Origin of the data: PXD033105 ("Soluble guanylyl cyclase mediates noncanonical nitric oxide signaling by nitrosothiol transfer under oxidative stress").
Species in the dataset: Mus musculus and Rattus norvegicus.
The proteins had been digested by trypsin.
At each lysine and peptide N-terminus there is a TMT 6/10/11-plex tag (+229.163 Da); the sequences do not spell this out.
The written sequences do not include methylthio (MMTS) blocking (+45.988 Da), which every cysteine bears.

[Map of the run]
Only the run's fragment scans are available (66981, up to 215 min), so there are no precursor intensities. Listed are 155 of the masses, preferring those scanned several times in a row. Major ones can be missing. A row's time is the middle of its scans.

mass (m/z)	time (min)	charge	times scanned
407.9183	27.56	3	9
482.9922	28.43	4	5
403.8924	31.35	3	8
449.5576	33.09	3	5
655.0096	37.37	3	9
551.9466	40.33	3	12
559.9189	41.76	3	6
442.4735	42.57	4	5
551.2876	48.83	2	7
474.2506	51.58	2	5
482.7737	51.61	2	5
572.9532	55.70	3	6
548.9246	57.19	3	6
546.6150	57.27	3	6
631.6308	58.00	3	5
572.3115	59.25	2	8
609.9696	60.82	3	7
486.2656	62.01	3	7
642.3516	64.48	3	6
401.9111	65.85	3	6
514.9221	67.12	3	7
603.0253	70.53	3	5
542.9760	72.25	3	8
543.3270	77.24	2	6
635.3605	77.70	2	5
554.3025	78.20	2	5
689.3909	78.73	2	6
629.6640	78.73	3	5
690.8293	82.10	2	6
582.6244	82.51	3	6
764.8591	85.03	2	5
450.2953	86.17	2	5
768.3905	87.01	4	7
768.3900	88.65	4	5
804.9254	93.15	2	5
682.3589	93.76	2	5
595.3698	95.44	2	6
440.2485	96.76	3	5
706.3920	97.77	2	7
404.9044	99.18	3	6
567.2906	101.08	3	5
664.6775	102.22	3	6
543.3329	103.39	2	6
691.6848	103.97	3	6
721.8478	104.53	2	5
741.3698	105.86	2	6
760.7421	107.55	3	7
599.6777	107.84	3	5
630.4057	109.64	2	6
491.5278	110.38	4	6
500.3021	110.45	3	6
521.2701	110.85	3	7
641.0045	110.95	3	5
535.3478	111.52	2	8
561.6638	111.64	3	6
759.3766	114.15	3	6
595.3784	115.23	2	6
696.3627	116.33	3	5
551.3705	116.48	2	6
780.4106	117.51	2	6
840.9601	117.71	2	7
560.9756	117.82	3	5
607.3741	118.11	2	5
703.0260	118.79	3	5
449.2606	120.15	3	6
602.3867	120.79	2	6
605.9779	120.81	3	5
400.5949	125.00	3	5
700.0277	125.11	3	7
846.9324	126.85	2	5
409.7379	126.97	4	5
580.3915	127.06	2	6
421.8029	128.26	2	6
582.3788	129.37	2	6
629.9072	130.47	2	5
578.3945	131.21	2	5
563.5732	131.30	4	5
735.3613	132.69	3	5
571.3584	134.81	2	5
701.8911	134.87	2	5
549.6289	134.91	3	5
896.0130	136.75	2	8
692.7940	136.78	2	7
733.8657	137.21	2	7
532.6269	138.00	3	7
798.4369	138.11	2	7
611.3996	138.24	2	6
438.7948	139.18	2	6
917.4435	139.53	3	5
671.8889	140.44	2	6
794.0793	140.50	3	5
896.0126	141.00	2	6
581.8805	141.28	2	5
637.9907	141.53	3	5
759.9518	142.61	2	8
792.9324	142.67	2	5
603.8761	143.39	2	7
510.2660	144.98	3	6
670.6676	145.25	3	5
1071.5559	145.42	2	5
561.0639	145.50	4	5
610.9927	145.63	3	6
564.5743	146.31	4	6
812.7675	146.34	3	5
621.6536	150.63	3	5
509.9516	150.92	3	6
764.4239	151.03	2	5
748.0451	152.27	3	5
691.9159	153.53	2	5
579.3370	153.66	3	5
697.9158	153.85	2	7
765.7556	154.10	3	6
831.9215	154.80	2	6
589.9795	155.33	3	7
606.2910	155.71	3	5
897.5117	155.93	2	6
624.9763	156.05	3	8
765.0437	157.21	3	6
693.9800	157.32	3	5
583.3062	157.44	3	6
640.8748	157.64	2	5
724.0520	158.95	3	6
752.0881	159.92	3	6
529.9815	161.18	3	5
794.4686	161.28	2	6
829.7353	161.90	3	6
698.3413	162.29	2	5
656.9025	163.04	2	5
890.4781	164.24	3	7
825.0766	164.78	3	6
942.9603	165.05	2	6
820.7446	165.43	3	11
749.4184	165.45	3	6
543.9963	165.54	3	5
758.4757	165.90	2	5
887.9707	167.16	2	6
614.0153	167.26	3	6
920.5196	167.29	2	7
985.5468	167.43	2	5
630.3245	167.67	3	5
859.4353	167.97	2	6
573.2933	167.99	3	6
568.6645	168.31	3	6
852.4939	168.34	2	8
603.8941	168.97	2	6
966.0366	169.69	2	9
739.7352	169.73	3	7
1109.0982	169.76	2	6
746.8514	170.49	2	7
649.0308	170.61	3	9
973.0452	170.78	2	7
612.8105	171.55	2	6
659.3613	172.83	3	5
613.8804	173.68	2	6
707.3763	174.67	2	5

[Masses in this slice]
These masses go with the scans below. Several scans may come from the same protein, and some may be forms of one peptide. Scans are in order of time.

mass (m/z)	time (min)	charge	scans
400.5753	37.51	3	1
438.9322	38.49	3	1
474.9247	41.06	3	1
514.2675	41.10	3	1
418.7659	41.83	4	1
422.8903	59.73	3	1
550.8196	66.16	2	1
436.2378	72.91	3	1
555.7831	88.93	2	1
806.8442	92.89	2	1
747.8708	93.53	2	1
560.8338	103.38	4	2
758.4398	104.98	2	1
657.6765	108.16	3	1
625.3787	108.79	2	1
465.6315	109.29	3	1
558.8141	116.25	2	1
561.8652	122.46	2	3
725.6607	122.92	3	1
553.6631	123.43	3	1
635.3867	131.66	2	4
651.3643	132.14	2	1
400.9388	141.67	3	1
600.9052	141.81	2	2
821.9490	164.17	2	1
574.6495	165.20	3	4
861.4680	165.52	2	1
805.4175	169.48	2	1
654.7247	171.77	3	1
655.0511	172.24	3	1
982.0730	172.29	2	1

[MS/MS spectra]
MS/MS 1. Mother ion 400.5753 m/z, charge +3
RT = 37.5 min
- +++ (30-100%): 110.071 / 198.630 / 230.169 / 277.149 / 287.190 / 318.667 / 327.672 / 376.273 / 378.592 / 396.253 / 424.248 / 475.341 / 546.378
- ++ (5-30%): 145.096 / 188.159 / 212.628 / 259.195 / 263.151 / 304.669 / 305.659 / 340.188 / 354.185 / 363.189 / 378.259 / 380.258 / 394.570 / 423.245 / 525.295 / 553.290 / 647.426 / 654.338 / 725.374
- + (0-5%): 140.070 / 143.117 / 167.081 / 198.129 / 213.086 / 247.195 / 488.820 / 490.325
Peak annotations:
y(1) 376.273
b(2) 424.248
y(2) 475.341
tag ion 230.169
a(2) 396.253
b(1) 287.190
b(4)-H2O^2+ 318.667
imm. H 110.071
y(3) 546.378
b(4)^2+ 327.672
b(3)^2+ 277.149
b(2)^2+ 212.628
y(4) 647.426
b(3) 553.290
a(1) 259.195
precursor-H2O^3+ 394.570
b(5)-H2O^2+ 354.185
b(5)^2+ 363.189
a(3) 525.295
b(4) 654.338
b(5) 725.374
Candidate: GHETAVK
Confidence in the match: almost certain

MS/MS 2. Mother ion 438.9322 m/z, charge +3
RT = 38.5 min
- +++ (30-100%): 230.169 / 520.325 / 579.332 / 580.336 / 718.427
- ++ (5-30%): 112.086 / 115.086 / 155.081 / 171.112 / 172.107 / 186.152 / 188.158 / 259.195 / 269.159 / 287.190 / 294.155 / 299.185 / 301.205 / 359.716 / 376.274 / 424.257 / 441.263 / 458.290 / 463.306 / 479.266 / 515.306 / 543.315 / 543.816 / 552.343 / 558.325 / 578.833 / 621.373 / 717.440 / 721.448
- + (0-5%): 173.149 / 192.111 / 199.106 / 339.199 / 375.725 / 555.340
Peak annotations:
tag ion 230.169
b(4)-NH3 580.336
y(5) 718.427
y(3) 520.325
b(3) 441.263
b(1) 287.190
y(4) 621.373
b(4)^2+ 299.185
imm. R-NH3 112.086
y(2) 463.306
y(1) 376.274
y(5)^2+ 359.716
a(1) 259.195
b(5)-NH3^2+ 339.199
Candidate: GPGRPTGSK
Confidence in the match: almost certain

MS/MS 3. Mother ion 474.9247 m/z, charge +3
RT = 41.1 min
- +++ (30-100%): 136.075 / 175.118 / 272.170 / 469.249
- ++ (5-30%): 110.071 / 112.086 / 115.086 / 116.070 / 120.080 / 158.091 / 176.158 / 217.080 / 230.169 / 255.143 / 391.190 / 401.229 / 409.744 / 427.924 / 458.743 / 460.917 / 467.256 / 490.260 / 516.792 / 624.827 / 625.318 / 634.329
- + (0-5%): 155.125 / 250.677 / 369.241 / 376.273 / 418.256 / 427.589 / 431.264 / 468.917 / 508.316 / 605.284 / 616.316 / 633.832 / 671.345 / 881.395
Peak annotations:
precursor-NH3^3+ 469.249
y(1) 175.118
tag ion 230.169
imm. F 120.080
y(1)-NH3 158.091
y(4) 490.260
imm. R-NH3 112.086
b(5)-NH3^2+ 458.743
b(5)^2+ 467.256
b(4)^2+ 409.744
internal-SE 217.080
b(4)-NH3^2+ 401.229
b(8)^2+ 624.827
y(3) 391.190
b(6)^2+ 516.792
y(5) 605.284
precursor-H2O^3+ 468.917
b(8)-NH3^2+ 616.316
y(7) 881.395
Candidate: RRFEDVSER
Confidence in the match: almost certain

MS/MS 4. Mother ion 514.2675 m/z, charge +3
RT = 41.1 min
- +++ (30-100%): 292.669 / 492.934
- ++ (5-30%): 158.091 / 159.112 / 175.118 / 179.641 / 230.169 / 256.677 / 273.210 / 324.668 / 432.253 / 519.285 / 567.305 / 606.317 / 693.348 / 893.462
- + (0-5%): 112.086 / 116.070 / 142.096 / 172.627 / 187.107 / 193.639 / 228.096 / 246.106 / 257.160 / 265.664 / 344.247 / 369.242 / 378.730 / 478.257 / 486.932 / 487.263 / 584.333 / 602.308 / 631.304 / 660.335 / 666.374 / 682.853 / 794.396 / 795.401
Peak annotations:
precursor-CH4SO^3+ 492.934
y(1) 175.118
y(9) 893.462
y(7) 693.348
b(3)^2+ 324.668
y(1)-NH3 158.091
y(6) 606.317
tag ion 230.169
y(5) 519.285
y(4) 432.253
imm. R-NH3 112.086
b(1)^2+ 193.639
y(2)-NH3 257.160
internal-SSA-H2O 228.096
b(3)-CH4SO 584.333
y(8) 794.396
internal-SSA 246.106
b(3)-NH3 631.304
Candidate: RM(ox)DVTSSSASVR
Confidence in the match: almost certain

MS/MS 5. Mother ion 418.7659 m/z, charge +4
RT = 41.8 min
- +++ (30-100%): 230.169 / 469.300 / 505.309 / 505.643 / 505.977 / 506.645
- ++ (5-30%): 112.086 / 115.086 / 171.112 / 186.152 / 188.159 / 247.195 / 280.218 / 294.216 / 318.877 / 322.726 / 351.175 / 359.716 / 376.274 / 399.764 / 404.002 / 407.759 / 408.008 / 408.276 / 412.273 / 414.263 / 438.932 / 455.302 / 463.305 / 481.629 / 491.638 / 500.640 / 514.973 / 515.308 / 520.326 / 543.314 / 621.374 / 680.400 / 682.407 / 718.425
Compared with scan 2, the neutral mass is about 357.26 Da heavier. Recurring here: that scan's y(1), y(2), y(3), y(4), y(5) and y(5)^2+.
Peak annotations:
tag ion 230.169
b(5)-NH3^2+ 469.300
y(3) 520.326
y(1) 376.274
b(2)^2+ 322.726
y(4) 621.374
y(9)^2+ 543.314
y(5) 718.425
y(2) 463.305
b(5)^3+ 318.877
b(1)^2+ 294.216
b(4)^2+ 399.764
imm. R-NH3 112.086
y(5)^2+ 359.716
precursor-H2O^4+ 414.263
Candidate: KGPGRPTGSK
Confidence in the match: almost certain

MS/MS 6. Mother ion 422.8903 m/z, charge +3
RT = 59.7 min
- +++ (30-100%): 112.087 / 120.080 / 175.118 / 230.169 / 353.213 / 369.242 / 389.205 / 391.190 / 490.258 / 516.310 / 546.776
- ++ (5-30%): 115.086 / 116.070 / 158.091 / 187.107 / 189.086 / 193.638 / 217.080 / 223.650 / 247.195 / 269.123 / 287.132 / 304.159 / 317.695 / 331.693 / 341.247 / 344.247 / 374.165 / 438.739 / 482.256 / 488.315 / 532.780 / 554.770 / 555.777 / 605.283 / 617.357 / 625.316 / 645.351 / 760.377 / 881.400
Against scan 3, the neutral mass is about 156.10 Da lighter. The peaks in common include scan 3's y(1), y(3), y(4), y(5) and y(7). Moved by the same mass, divided by the ion's charge: that scan's b(4)^2+ to 331.693 (b(3)^2+ here), b(5)^2+ to 389.205 (b(4)^2+ here), b(6)^2+ to 438.739 (b(5)^2+ here), b(8)^2+ to 546.776 (b(7)^2+ here).
Peak annotations:
b(4)^2+ 389.205
y(1) 175.118
imm. F 120.080
y(4) 490.258
y(3) 391.190
b(7)^2+ 546.776
b(2)-NH3 516.310
tag ion 230.169
imm. R-NH3 112.087
y(1)-NH3 158.091
b(6)^2+ 482.256
y(5) 605.283
b(3)-NH3 645.351
b(4)-NH3 760.377
internal-SE-CO 189.086
b(3)^2+ 331.693
internal-SE 217.080
internal-VS 187.107
b(1)^2+ 193.638
y(3)-NH3 374.165
b(5)^2+ 438.739
y(2)-NH3 287.132
y(7) 881.400
y(2) 304.159
Candidate: RFEDVSER
Confidence in the match: almost certain

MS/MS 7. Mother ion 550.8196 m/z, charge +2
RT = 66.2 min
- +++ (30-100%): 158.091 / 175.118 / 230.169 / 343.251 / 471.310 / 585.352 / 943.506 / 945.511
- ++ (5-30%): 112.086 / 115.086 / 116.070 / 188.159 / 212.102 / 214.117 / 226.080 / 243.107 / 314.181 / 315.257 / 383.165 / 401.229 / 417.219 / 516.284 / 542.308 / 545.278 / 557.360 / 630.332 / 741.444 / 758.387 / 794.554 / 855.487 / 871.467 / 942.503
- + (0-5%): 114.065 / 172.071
Peak annotations:
tag ion 230.169
b(3) 585.352
y(1) 175.118
b(2) 471.310
b(1) 343.251
y(1)-NH3 158.091
precursor-NH3^2+ 542.308
y(7) 758.387
imm. R-NH3 112.086
b(6) 855.487
a(1) 315.257
internal-QN 243.107
b(5) 741.444
a(3) 557.360
y(6) 630.332
y(4) 417.219
y(5) 516.284
internal-NV 214.117
internal-GN 172.071
Candidate: LQNVGNAR
Confidence in the match: almost certain

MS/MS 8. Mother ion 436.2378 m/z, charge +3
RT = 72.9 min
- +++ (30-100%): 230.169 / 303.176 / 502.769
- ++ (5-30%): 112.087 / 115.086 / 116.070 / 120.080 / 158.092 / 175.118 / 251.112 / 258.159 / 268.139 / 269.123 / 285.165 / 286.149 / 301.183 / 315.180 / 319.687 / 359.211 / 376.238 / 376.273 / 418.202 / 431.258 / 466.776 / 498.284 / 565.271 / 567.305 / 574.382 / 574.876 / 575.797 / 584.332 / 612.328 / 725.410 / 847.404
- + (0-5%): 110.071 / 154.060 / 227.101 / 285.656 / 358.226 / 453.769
Peak annotations:
y(2) 303.176
b(6)^2+ 502.769
tag ion 230.169
imm. F 120.080
y(1) 175.118
b(3)-NH3 612.328
y(2)-NH3 286.149
b(2)^2+ 258.159
imm. R-NH3 112.087
b(3)^2+ 315.180
b(2)-NH3 498.284
y(4) 565.271
b(1) 359.211
y(2)-H2O 285.165
y(1)-NH3 158.092
y(3) 418.202
b(4)-NH3 725.410
Candidate: ERNIFDQR
Confidence in the match: almost certain

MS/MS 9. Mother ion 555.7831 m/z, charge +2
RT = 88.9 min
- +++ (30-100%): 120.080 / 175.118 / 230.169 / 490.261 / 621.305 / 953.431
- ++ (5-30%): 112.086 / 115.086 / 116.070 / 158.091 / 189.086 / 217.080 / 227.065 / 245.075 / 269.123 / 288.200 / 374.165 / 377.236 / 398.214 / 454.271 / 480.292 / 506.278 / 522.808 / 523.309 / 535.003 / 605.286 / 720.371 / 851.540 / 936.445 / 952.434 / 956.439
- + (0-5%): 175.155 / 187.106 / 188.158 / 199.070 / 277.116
Relative to scan 6, this peptide measures about 156.10 Da lighter. The peaks in common include scan 6's y(1), y(4) and y(5).
Peak annotations:
b(3) 621.305
y(1) 175.118
tag ion 230.169
y(4) 490.261
imm. F 120.080
y(1)-NH3 158.091
b(6) 936.445
b(1) 377.236
b(2) 506.278
b(4) 720.371
internal-SE-CO 189.086
internal-SE 217.080
internal-ED-H2O 227.065
imm. R-NH3 112.086
y(3)-NH3 374.165
y(5) 605.286
internal-ED 245.075
internal-VS 187.106
internal-SE-H2O 199.070
Candidate: FEDVSER
Confidence in the match: almost certain

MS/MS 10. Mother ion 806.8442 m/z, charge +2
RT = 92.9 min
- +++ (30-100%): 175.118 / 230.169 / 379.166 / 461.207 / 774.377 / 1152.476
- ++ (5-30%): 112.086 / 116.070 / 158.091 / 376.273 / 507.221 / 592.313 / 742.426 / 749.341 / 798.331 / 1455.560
Peak annotations:
tag ion 230.169
y(4) 461.207
b(8) 1152.476
y(1) 175.118
b(1) 379.166
b(2) 507.221
precursor-NH3^2+ 798.331
y(1)-NH3 158.091
b(4) 749.341
a(3) 592.313
imm. R-NH3 112.086
Candidate: CQLESNSDGNDR
Confidence in the match: highly likely

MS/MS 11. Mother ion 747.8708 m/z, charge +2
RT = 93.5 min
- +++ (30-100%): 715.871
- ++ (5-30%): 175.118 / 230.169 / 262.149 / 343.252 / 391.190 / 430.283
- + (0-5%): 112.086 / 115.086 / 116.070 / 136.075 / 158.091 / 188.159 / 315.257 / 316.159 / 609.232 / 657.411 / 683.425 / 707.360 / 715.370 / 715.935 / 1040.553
Peak annotations:
precursor-CH4SO^2+ 715.871
tag ion 230.169
y(3) 391.190
b(2) 430.283
y(2) 262.149
y(1) 175.118
b(1) 343.252
a(1) 315.257
b(8)-CH4SO 1040.553
y(1)-NH3 158.091
b(4) 657.411
imm. R-NH3 112.086
Candidate: LSLNQGM(ox)DESR
Confidence in the match: almost certain

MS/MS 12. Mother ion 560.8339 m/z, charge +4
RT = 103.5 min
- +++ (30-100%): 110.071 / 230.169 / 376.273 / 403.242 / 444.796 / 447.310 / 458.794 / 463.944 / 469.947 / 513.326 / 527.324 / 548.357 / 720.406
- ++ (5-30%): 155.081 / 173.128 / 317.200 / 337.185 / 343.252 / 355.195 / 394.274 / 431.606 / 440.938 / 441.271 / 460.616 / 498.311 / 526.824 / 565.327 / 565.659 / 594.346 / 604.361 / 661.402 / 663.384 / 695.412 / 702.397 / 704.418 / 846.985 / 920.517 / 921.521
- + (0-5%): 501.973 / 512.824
Peak annotations:
b(5)^2+ 527.324
y(5) 720.406
tag ion 230.169
b(4)^2+ 458.794
y(1) 376.273
y(2) 447.310
b(7)^3+ 403.242
imm. H 110.071
y(3) 548.357
b(9)^3+ 469.947
b(9)-H2O^2+ 695.412
internal-PG 155.081
y(4) 663.384
b(7)^2+ 604.361
b(8)^3+ M+1 441.271
internal-PGLS 355.195
b(3)^2+ 394.274
b(1) 343.252
y(5)-H2O 702.397
b(8)^3+ 440.938
b(9)^2+ 704.418
b(12)^2+ 846.985
y(7) 920.517
y(10)^2+ 594.346
Candidate: IKSEHPGLSIGDTAK
Confidence in the match: almost certain

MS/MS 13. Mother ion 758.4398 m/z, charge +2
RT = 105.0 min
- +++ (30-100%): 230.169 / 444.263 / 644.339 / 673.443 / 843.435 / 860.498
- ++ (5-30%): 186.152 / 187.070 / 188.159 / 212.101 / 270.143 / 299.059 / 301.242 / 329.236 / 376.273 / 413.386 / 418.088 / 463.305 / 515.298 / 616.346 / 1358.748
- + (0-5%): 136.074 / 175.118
Peak annotations:
tag ion 230.169
b(2) 444.263
y(4) 673.443
b(6) 843.435
b(4) 644.339
y(1) 376.273
b(1) 329.236
b(3) 515.298
a(1) 301.242
a(4) 616.346
y(2) 463.305
internal-DA 187.070
Candidate: VDAEAQPISK
Confidence in the match: almost certain

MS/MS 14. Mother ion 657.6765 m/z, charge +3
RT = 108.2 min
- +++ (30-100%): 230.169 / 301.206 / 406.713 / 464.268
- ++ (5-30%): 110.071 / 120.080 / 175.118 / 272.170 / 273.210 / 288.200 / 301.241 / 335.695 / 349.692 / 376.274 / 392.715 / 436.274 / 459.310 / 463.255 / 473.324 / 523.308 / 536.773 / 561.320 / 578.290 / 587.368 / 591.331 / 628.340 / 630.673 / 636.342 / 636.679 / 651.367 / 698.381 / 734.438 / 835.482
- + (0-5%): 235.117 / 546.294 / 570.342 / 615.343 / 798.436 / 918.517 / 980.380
Peak annotations:
b(2) 464.268
tag ion 230.169
b(5)^2+ 406.713
b(1) 301.206
b(4)^2+ 349.692
imm. H 110.071
y(1) 376.274
b(6)^2+ 463.255
y(2)-CH4SO 459.310
precursor-CH4SO^3+ M+1 636.679
a(1) 273.210
b(7)^2+ 536.773
y(3)-CH4SO 587.368
a(2) 436.274
b(8)-H2O^2+ 578.290
b(4) 698.381
y(5)-CH4SO 835.482
y(4)-CH4SO 734.438
imm. F 120.080
precursor-CH4SO^3+ 636.342
b(3) 561.320
y(2) 523.308
y(3) 651.367
internal-PH 235.117
y(4) 798.436
Candidate: AYPHNLM(ox)TFQM(ox)K
Confidence in the match: almost certain

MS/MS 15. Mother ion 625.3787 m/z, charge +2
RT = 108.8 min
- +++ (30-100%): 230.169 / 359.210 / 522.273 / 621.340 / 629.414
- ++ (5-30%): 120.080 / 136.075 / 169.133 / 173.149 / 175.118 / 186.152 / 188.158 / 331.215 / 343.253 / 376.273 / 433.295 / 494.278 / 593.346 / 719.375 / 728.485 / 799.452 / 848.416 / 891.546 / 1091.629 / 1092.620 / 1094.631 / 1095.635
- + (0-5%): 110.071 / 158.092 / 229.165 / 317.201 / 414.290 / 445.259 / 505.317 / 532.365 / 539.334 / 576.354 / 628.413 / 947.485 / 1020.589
Peak annotations:
tag ion 230.169
y(4) 629.414
b(1) 359.210
b(3) 621.340
b(2) 522.273
a(1) 331.215
a(2) 494.278
y(2) 433.295
b(5)-H2O 799.452
imm. Y 136.075
a(3) 593.346
y(1) 376.273
y(5) 728.485
y(6) 891.546
y(3) 532.365
Candidate: EYVPVGK
Confidence in the match: almost certain

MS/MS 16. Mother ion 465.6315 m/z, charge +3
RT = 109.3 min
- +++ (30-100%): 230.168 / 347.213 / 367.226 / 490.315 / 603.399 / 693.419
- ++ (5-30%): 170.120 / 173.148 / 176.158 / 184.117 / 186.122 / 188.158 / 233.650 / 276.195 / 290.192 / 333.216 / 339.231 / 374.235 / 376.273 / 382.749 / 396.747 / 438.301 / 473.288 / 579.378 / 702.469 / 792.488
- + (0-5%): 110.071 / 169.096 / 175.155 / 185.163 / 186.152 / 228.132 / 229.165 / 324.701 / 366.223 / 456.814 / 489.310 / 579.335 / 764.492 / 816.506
Peak annotations:
b(1) 367.226
tag ion 230.168
y(2) 490.315
b(4)^2+ 347.213
y(3) 603.399
b(4) 693.419
a(1) 339.231
b(3) 579.378
y(1) 376.273
b(5) 792.488
y(2)-NH3 473.288
a(2) 438.301
b(3)^2+ 290.192
b(5)^2+ 396.747
b(2)^2+ 233.650
b(1)^2+ 184.117
y(4) 702.469
a(5) 764.492
internal-LN 228.132
y(5) 816.506
imm. H 110.071
Candidate: HVLNVLNK
Confidence in the match: almost certain

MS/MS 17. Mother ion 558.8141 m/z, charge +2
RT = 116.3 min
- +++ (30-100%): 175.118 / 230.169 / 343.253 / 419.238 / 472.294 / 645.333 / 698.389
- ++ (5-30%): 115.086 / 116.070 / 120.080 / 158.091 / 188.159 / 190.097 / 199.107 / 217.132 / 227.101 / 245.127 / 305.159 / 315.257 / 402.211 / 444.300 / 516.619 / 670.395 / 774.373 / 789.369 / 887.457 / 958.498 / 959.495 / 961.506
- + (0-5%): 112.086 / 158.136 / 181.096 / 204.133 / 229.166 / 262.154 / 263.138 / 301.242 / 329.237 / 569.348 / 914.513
Peak annotations:
tag ion 230.169
b(4) 698.389
b(2) 472.294
y(3) 419.238
y(1) 175.118
b(1) 343.253
y(5) 645.333
a(1) 315.257
y(3)-NH3 402.211
internal-PF-CO 217.132
y(1)-NH3 158.091
imm. F 120.080
y(2)-NH3 305.159
a(2) 444.300
y(6) 774.373
internal-PF 245.127
internal-EP-CO 199.107
a(4) 670.395
internal-EP 227.101
b(3) 569.348
imm. R-NH3 112.086
Candidate: IEPEPFR
Confidence in the match: more likely than not

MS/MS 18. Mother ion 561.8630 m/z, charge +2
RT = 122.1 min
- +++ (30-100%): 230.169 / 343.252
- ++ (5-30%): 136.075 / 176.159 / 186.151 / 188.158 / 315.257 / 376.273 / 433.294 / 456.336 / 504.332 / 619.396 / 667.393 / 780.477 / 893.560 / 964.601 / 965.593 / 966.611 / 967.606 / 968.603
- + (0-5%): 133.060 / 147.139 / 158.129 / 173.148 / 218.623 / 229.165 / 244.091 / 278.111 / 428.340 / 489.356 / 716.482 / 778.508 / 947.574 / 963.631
Peak annotations: no ion series assigned
Candidate: unassigned

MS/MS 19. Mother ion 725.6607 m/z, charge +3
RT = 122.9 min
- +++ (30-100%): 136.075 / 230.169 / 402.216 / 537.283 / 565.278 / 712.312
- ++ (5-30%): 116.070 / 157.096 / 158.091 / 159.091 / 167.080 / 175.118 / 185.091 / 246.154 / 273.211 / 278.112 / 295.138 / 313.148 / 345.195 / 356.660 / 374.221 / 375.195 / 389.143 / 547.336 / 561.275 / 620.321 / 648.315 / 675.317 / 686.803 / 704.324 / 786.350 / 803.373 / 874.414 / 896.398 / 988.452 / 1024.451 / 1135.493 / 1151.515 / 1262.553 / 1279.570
Peak annotations:
b(3) 565.278
b(4) 712.312
a(3) 537.283
b(2) 402.216
imm. Y 136.075
tag ion 230.169
y(8) 988.452
y(9) 1151.515
b(4)-CH4SO 648.315
y(2) 246.154
b(1) 345.195
y(7) 874.414
y(1) 175.118
imm. W 159.091
y(6) 803.373
internal-PS-CO 157.096
y(1)-NH3 158.091
y(10) 1279.570
y(5) 675.317
b(7) 1024.451
y(3) 375.195
a(2) 374.221
internal-YN 278.112
internal-PSQ 313.148
internal-PSQ-H2O 295.138
y(4) 561.275
b(6) 896.398
y(6)-NH3 786.350
internal-PS-H2O 167.080
precursor-CH4SO^3+ 704.324
y(10)-NH3 1262.553
internal-PS 185.091
Candidate: DGYM(ox)PSQYNAQNWEAR
Confidence in the match: almost certain

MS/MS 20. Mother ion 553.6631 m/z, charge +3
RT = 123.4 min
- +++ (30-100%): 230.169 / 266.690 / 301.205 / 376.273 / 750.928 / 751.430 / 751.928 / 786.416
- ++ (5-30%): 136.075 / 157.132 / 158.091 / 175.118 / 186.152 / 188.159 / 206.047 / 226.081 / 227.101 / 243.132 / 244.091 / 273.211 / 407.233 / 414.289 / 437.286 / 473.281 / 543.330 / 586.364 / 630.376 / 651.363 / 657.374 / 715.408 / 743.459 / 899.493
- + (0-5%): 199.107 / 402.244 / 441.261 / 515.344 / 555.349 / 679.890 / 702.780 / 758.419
Peak annotations:
tag ion 230.169
b(1) 301.205
y(2)^2+ 266.690
b(5) 786.416
y(1) 376.273
y(5)^2+ 437.286
b(4) 657.374
b(2) 414.289
b(3) 543.330
a(1) 273.211
y(3)-NH3 630.376
b(6) 899.493
y(4)-NH3 743.459
y(9)^2+ 679.890
a(5) 758.419
Candidate: AIENELLDRK
Confidence in the match: almost certain

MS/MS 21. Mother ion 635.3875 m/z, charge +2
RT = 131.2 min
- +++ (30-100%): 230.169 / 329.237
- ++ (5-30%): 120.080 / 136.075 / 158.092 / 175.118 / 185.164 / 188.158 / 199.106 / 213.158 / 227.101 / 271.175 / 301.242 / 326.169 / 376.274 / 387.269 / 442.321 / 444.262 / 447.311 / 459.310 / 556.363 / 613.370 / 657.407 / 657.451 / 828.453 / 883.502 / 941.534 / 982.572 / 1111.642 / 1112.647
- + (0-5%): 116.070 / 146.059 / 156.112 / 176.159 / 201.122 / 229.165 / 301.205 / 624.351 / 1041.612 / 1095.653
Peak annotations:
tag ion 230.169
b(1) 329.237
a(1) 301.242
internal-PE 227.101
y(1) 175.118
y(8) 941.534
b(3) 556.363
b(2) 442.321
b(6) 883.502
y(1)-NH3 158.092
internal-TP 199.106
internal-PEV 326.169
b(4) 657.407
y(3) 387.269
b(7) 982.572
internal-VL-CO 185.164
y(2)-NH3 271.175
y(7) 828.453
internal-VL 213.158
b(8) 1095.653
Candidate: VINTPEVLR
Confidence in the match: almost certain

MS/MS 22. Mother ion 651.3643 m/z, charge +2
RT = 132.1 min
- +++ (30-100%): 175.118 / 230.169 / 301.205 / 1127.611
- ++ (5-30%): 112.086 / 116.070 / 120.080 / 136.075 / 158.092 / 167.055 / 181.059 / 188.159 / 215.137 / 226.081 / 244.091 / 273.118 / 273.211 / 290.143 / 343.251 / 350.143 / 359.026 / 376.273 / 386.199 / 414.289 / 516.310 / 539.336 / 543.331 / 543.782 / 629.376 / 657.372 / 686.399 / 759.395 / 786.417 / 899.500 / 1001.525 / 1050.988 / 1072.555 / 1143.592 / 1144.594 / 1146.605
Against scan 20, the neutral mass is about 357.25 Da lighter. Shared peaks include that scan's b(1), b(2), b(3), b(4), b(5) and b(6).
Peak annotations:
tag ion 230.169
y(1) 175.118
b(1) 301.205
b(8) 1127.611
b(5) 786.417
b(2) 414.289
b(3) 543.331
y(1)-NH3 158.092
b(4) 657.372
b(6) 899.500
a(1) 273.211
y(6) 759.395
y(2)-NH3 273.118
internal-EN 244.091
imm. R-NH3 112.086
y(4) 516.310
y(2) 290.143
internal-EN-H2O 226.081
y(3)-NH3 386.199
y(8) 1001.525
a(4) 629.376
Candidate: AIENELLDR
Confidence in the match: almost certain

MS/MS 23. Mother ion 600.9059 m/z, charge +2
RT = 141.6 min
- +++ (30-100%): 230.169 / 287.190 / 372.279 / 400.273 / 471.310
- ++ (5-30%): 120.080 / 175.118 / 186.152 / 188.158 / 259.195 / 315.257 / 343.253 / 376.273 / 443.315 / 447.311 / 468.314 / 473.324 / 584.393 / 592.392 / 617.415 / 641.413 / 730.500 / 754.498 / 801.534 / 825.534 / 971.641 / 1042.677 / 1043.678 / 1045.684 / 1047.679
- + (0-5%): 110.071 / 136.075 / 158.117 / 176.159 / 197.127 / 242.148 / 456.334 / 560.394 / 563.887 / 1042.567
Peak annotations:
tag ion 230.169
b(2) 400.273
b(3) 471.310
b(1) 287.190
a(2) 372.279
y(4) 617.415
y(1) 376.273
b(4) 584.393
y(2) 447.311
y(5) 730.500
precursor-NH3^2+ 592.392
y(6) 801.534
b(5) 641.413
b(6) 754.498
a(1) 259.195
a(3) 443.315
b(7) 825.534
internal-ALG 242.148
y(3) 560.394
Candidate: GLALGIAK
Confidence in the match: almost certain

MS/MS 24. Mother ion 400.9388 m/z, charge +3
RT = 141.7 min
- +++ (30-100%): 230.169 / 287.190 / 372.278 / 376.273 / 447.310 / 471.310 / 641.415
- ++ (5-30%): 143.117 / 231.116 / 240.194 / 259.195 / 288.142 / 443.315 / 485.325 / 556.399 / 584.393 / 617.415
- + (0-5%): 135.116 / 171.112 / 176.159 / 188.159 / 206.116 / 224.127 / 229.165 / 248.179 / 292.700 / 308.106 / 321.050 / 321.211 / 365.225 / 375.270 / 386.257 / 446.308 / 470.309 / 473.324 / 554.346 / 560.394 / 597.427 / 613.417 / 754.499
Same neutral mass as scan 23, in a different charge state and at about the same time. Recurring here: that scan's b(3), b(4), b(5), b(6), y(1), y(2), y(3) and y(4).
Peak annotations:
y(2) 447.310
b(3) 471.310
b(5) 641.415
y(1) 376.273
a(2) 372.278
b(1) 287.190
tag ion 230.169
b(4) 584.393
a(3) 443.315
internal-LG-CO 143.117
y(4) 617.415
a(1) 259.195
a(4) 556.399
y(3) 560.394
internal-LG 171.112
b(6) 754.499
a(5) 613.417
Candidate: GLALGIAK
Confidence in the match: almost certain

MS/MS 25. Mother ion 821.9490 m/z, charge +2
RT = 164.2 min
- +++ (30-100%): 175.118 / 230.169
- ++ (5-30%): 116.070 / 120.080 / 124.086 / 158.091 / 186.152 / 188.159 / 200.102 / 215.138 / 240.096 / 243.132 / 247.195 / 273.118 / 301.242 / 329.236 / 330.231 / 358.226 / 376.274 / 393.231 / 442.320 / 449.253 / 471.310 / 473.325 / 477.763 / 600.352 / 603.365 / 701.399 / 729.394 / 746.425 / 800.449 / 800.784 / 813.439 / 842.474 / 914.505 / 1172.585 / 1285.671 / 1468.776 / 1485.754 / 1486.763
Peak annotations:
tag ion 230.169
y(1) 175.118
b(1) 358.226
b(4) 729.394
b(3) 600.352
a(1) 330.231
b(2) 471.310
b(5) 842.474
y(11) 1285.671
b(11) 1468.776
precursor-NH3^2+ 813.439
y(8) 914.505
y(2)-NH3 273.118
a(4) 701.399
y(10) 1172.585
y(1)-NH3 158.091
Candidate: QLEELAQQAIDR
Confidence in the match: almost certain

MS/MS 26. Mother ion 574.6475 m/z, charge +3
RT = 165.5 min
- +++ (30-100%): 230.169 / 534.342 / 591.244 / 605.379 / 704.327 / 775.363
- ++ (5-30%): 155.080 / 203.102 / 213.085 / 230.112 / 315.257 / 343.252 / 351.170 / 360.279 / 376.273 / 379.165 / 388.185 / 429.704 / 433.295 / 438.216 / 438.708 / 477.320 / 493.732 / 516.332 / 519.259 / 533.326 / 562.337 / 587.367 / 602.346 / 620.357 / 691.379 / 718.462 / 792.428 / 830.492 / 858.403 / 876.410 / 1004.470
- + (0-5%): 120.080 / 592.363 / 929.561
Peak annotations:
b(3) 591.244
tag ion 230.169
y(3) 534.342
y(4) 605.379
b(4) 704.327
b(5) 775.363
y(1) 376.273
b(1) 379.165
b(7) 1004.470
y(2) 477.320
internal-TQ 230.112
y(5) 718.462
b(6)-H2O 858.403
a(1) 351.170
y(4)-H2O 587.367
y(3)-H2O 516.332
b(6) 876.410
internal-PD 213.085
y(7)-H2O 929.561
Candidate: CPDIATQLAGTK
Confidence in the match: almost certain

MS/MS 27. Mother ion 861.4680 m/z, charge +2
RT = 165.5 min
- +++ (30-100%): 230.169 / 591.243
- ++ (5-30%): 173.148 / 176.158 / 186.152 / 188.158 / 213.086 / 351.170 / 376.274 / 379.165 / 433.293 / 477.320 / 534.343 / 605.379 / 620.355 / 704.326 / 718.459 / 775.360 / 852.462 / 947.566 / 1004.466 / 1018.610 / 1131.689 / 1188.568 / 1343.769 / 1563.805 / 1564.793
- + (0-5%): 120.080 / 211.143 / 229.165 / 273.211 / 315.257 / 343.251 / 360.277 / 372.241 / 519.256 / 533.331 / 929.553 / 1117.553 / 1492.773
The same neutral mass as scan 26, in a different charge state and at about the same time. The peaks in common include that scan's b(4), b(5), b(7), y(1), y(2), y(3), y(4) and y(5).
Peak annotations:
tag ion 230.169
b(3) 591.243
b(1) 379.165
internal-PD 213.086
a(1) 351.170
y(11) 1343.769
y(3) 534.343
y(1) 376.274
y(9) 1131.689
y(4) 605.379
precursor-H2O^2+ 852.462
y(8) 1018.610
b(5) 775.360
b(4) 704.326
y(7) 947.566
y(5) 718.459
y(2) 477.320
b(7) 1004.466
b(8) 1117.553
y(7)-H2O 929.553
Candidate: CPDIATQLAGTK
Confidence in the match: almost certain

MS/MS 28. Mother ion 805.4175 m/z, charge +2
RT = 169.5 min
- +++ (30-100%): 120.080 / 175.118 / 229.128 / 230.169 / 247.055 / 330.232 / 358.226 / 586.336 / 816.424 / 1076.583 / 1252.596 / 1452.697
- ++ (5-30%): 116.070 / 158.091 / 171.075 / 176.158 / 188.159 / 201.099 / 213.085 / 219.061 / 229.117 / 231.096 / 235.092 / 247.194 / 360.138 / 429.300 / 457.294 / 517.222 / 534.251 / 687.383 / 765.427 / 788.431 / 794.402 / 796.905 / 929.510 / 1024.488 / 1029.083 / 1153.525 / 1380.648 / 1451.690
Peak annotations:
tag ion 230.169
b(1) 358.226
y(10) 1252.596
imm. F 120.080
b(5) 816.424
a(1) 330.232
b(7) 1076.583
b(3) 586.336
y(1) 175.118
internal-PC 247.055
b(6) 929.510
precursor-NH3^2+ 796.905
y(9) 1153.525
b(2) 457.294
b(4) 687.383
y(4)-NH3 517.222
y(8) 1024.488
y(6) 794.402
internal-PC-CO 219.061
y(4) 534.251
internal-ET 231.096
a(2) 429.300
internal-VE 229.117
internal-ETE 360.138
internal-ET-H2O 213.085
a(5) 788.431
y(1)-NH3 158.091
Candidate: QVETELFPCLR
Confidence in the match: almost certain

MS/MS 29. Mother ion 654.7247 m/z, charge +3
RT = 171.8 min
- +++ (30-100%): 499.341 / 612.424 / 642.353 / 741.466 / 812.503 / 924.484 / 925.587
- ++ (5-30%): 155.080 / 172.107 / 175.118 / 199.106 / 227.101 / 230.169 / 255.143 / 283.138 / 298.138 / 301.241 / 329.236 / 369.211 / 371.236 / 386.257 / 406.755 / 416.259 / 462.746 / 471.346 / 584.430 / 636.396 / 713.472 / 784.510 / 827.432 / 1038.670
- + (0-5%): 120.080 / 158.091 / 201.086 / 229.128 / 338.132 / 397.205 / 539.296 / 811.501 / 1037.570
Peak annotations:
y(9) 924.484
b(6) 812.503
b(5) 741.466
b(3) 499.341
b(7) 925.587
y(6) 642.353
b(4) 612.424
b(2) 386.257
tag ion 230.169
internal-PEA 298.138
internal-PGQ 283.138
internal-PE 227.101
a(3) 471.346
b(1) 329.236
y(1) 175.118
y(8) 827.432
b(8) 1038.670
y(4) 416.259
y(9)^2+ 462.746
a(1) 301.241
a(5) 713.472
internal-PE-CO 199.106
internal-PG 155.080
a(4) 584.430
a(6) 784.510
y(2)-NH3 229.128
y(10) 1037.570
y(1)-NH3 158.091
internal-PEAV 397.205
internal-EA 201.086
Candidate: VGLLEALLPGQPEAVAR
Confidence in the match: almost certain

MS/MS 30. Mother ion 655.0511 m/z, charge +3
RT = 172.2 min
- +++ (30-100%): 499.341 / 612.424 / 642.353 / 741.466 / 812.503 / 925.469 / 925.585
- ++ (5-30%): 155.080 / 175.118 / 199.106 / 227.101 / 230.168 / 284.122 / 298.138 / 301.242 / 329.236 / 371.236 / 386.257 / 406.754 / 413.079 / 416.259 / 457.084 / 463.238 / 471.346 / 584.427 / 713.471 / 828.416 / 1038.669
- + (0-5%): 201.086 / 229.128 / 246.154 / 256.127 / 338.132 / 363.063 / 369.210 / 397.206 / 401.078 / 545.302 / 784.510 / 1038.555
Compared with scan 29, the neutral mass is about 0.98 Da heavier. The peaks in common include scan 29's b(4), b(5), b(6), b(7), b(8), y(1), y(4) and y(6). Moved by the same mass, divided by the ion's charge: that scan's y(8) to 828.416, y(9) to 925.469, y(9)^2+ to 463.238, y(10) to 1038.555.
Peak annotations:
y(9) 925.469
b(6) 812.503
b(5) 741.466
b(3) 499.341
y(6) 642.353
b(7) 925.585
b(4) 612.424
tag ion 230.168
b(2) 386.257
internal-Q(deam)P 227.101
internal-PEA 298.138
internal-PG 155.080
a(3) 471.346
internal-PGQ(deam) 284.122
y(9)^2+ 463.238
b(1) 329.236
y(4) 416.259
y(1) 175.118
y(8) 828.416
a(1) 301.242
a(5) 713.471
b(8) 1038.669
internal-Q(deam)P-CO 199.106
a(4) 584.427
internal-LPGQ(deam) 397.206
y(2) 246.154
internal-EA 201.086
y(2)-NH3 229.128
y(10) 1038.555
y(5) 545.302
a(6) 784.510
Candidate: VGLLEALLPGQ(deam)PEAVAR
Confidence in the match: almost certain

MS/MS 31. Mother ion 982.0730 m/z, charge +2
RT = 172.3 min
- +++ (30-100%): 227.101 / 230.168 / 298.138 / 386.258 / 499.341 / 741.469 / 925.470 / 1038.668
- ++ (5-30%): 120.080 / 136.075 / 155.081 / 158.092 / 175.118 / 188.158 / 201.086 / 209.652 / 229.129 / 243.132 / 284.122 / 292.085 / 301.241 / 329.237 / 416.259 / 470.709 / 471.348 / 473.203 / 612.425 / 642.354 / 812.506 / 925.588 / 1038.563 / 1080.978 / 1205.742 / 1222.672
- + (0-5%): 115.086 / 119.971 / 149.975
Same neutral mass as scan 30, in a different charge state and at about the same time. Shared peaks include scan 30's b(5), b(6), b(7), b(8), y(1), y(4), y(6) and y(9).
Peak annotations:
tag ion 230.168
y(9) 925.470
b(8) 1038.668
b(2) 386.258
b(5) 741.469
internal-PEA 298.138
b(3) 499.341
internal-Q(deam)P 227.101
b(1) 329.237
b(4) 612.425
y(1) 175.118
b(7) 925.588
a(1) 301.241
y(6) 642.354
b(6) 812.506
a(3) 471.348
internal-PG 155.081
y(4) 416.259
y(12) 1222.672
internal-LE 243.132
internal-PGQ(deam) 284.122
internal-EA 201.086
y(1)-NH3 158.092
y(2)-NH3 229.129
Candidate: VGLLEALLPGQ(deam)PEAVAR
Confidence in the match: highly likely

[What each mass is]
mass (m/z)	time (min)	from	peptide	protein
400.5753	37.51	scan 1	GHETAVK	Stbd1
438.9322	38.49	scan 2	GPGRPTGSK	Hmgb2
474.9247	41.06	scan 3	RRFEDVSER	Gss
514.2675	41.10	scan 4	RM(ox)DVTSSSASVR	Akr7a3
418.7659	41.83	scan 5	KGPGRPTGSK	Hmgb2
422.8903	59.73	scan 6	RFEDVSER	Gss
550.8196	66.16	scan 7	LQNVGNAR	Stbd1
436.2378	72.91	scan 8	ERNIFDQR	Gss
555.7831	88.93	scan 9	FEDVSER	Gss
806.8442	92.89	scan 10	CQLESNSDGNDR	Trmt10a
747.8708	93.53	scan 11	LSLNQGM(ox)DESR	Stbd1
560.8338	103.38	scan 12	IKSEHPGLSIGDTAK	Hmgb2
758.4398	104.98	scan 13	VDAEAQPISK	Trmt10a
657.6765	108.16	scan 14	AYPHNLM(ox)TFQM(ox)K	Tram1
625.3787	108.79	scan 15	EYVPVGK	Stbd1
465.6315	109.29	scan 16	HVLNVLNK	Gss
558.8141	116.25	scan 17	IEPEPFR (uncertain)	Gss, if the peptide is right
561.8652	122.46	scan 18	not assigned	-
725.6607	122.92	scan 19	DGYM(ox)PSQYNAQNWEAR	Gss
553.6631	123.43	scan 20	AIENELLDRK	Gss
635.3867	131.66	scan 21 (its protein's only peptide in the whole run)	VINTPEVLR	Ehd4 (rests on one peptide)
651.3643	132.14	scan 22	AIENELLDR	Gss
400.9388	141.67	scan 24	GLALGIAK	Gss
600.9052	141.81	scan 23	GLALGIAK	Gss
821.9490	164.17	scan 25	QLEELAQQAIDR	Gss
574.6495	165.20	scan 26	CPDIATQLAGTK	Gss
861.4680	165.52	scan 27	CPDIATQLAGTK	Gss
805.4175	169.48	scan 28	QVETELFPCLR	Akr7a3
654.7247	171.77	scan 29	VGLLEALLPGQPEAVAR	Gss
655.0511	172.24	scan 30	VGLLEALLPGQ(deam)PEAVAR	Gss
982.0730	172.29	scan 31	VGLLEALLPGQ(deam)PEAVAR	Gss

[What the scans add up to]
- Scans 1, 7, 11 and 15: 4 peptides of Starch-binding domain-containing protein 1 (Stbd1, Q5FVN1, Rattus norvegicus). These scans cover residues 101-115, 145-151 and 207-217 of its 333 residues.
- Scans 2, 5 and 12: 3 peptides of High mobility group protein B2 (Hmgb2, P52925, Rattus norvegicus). These scans cover residues 113-127 and 173-182 of its 210 residues.
- Scans 3, 6, 8, 9, 16, 19, 20, 22, 23, 24, 25, 26, 27, 29, 30 and 31: 12 peptides of Glutathione synthetase (Gss, P46413, Rattus norvegicus). These scans cover residues 14-25, 165-172, 187-194, 214-231, 237-245, 268-283, 294-305 and 314-330 of its 474 residues. Scan 17 may belong here too.
- Scans 4 and 28: 2 peptides of Aldo-keto reductase family 7 member A3 (Akr7a3, P38918, Rattus norvegicus). These scans cover residues 18-29 and 174-184 of its 327 residues.
- Scans 10 and 13: 2 peptides of tRNA methyltransferase 10 homolog A (Trmt10a, Q4KLI2, Rattus norvegicus). These scans cover residues 33-42 and 78-89 of its 335 residues.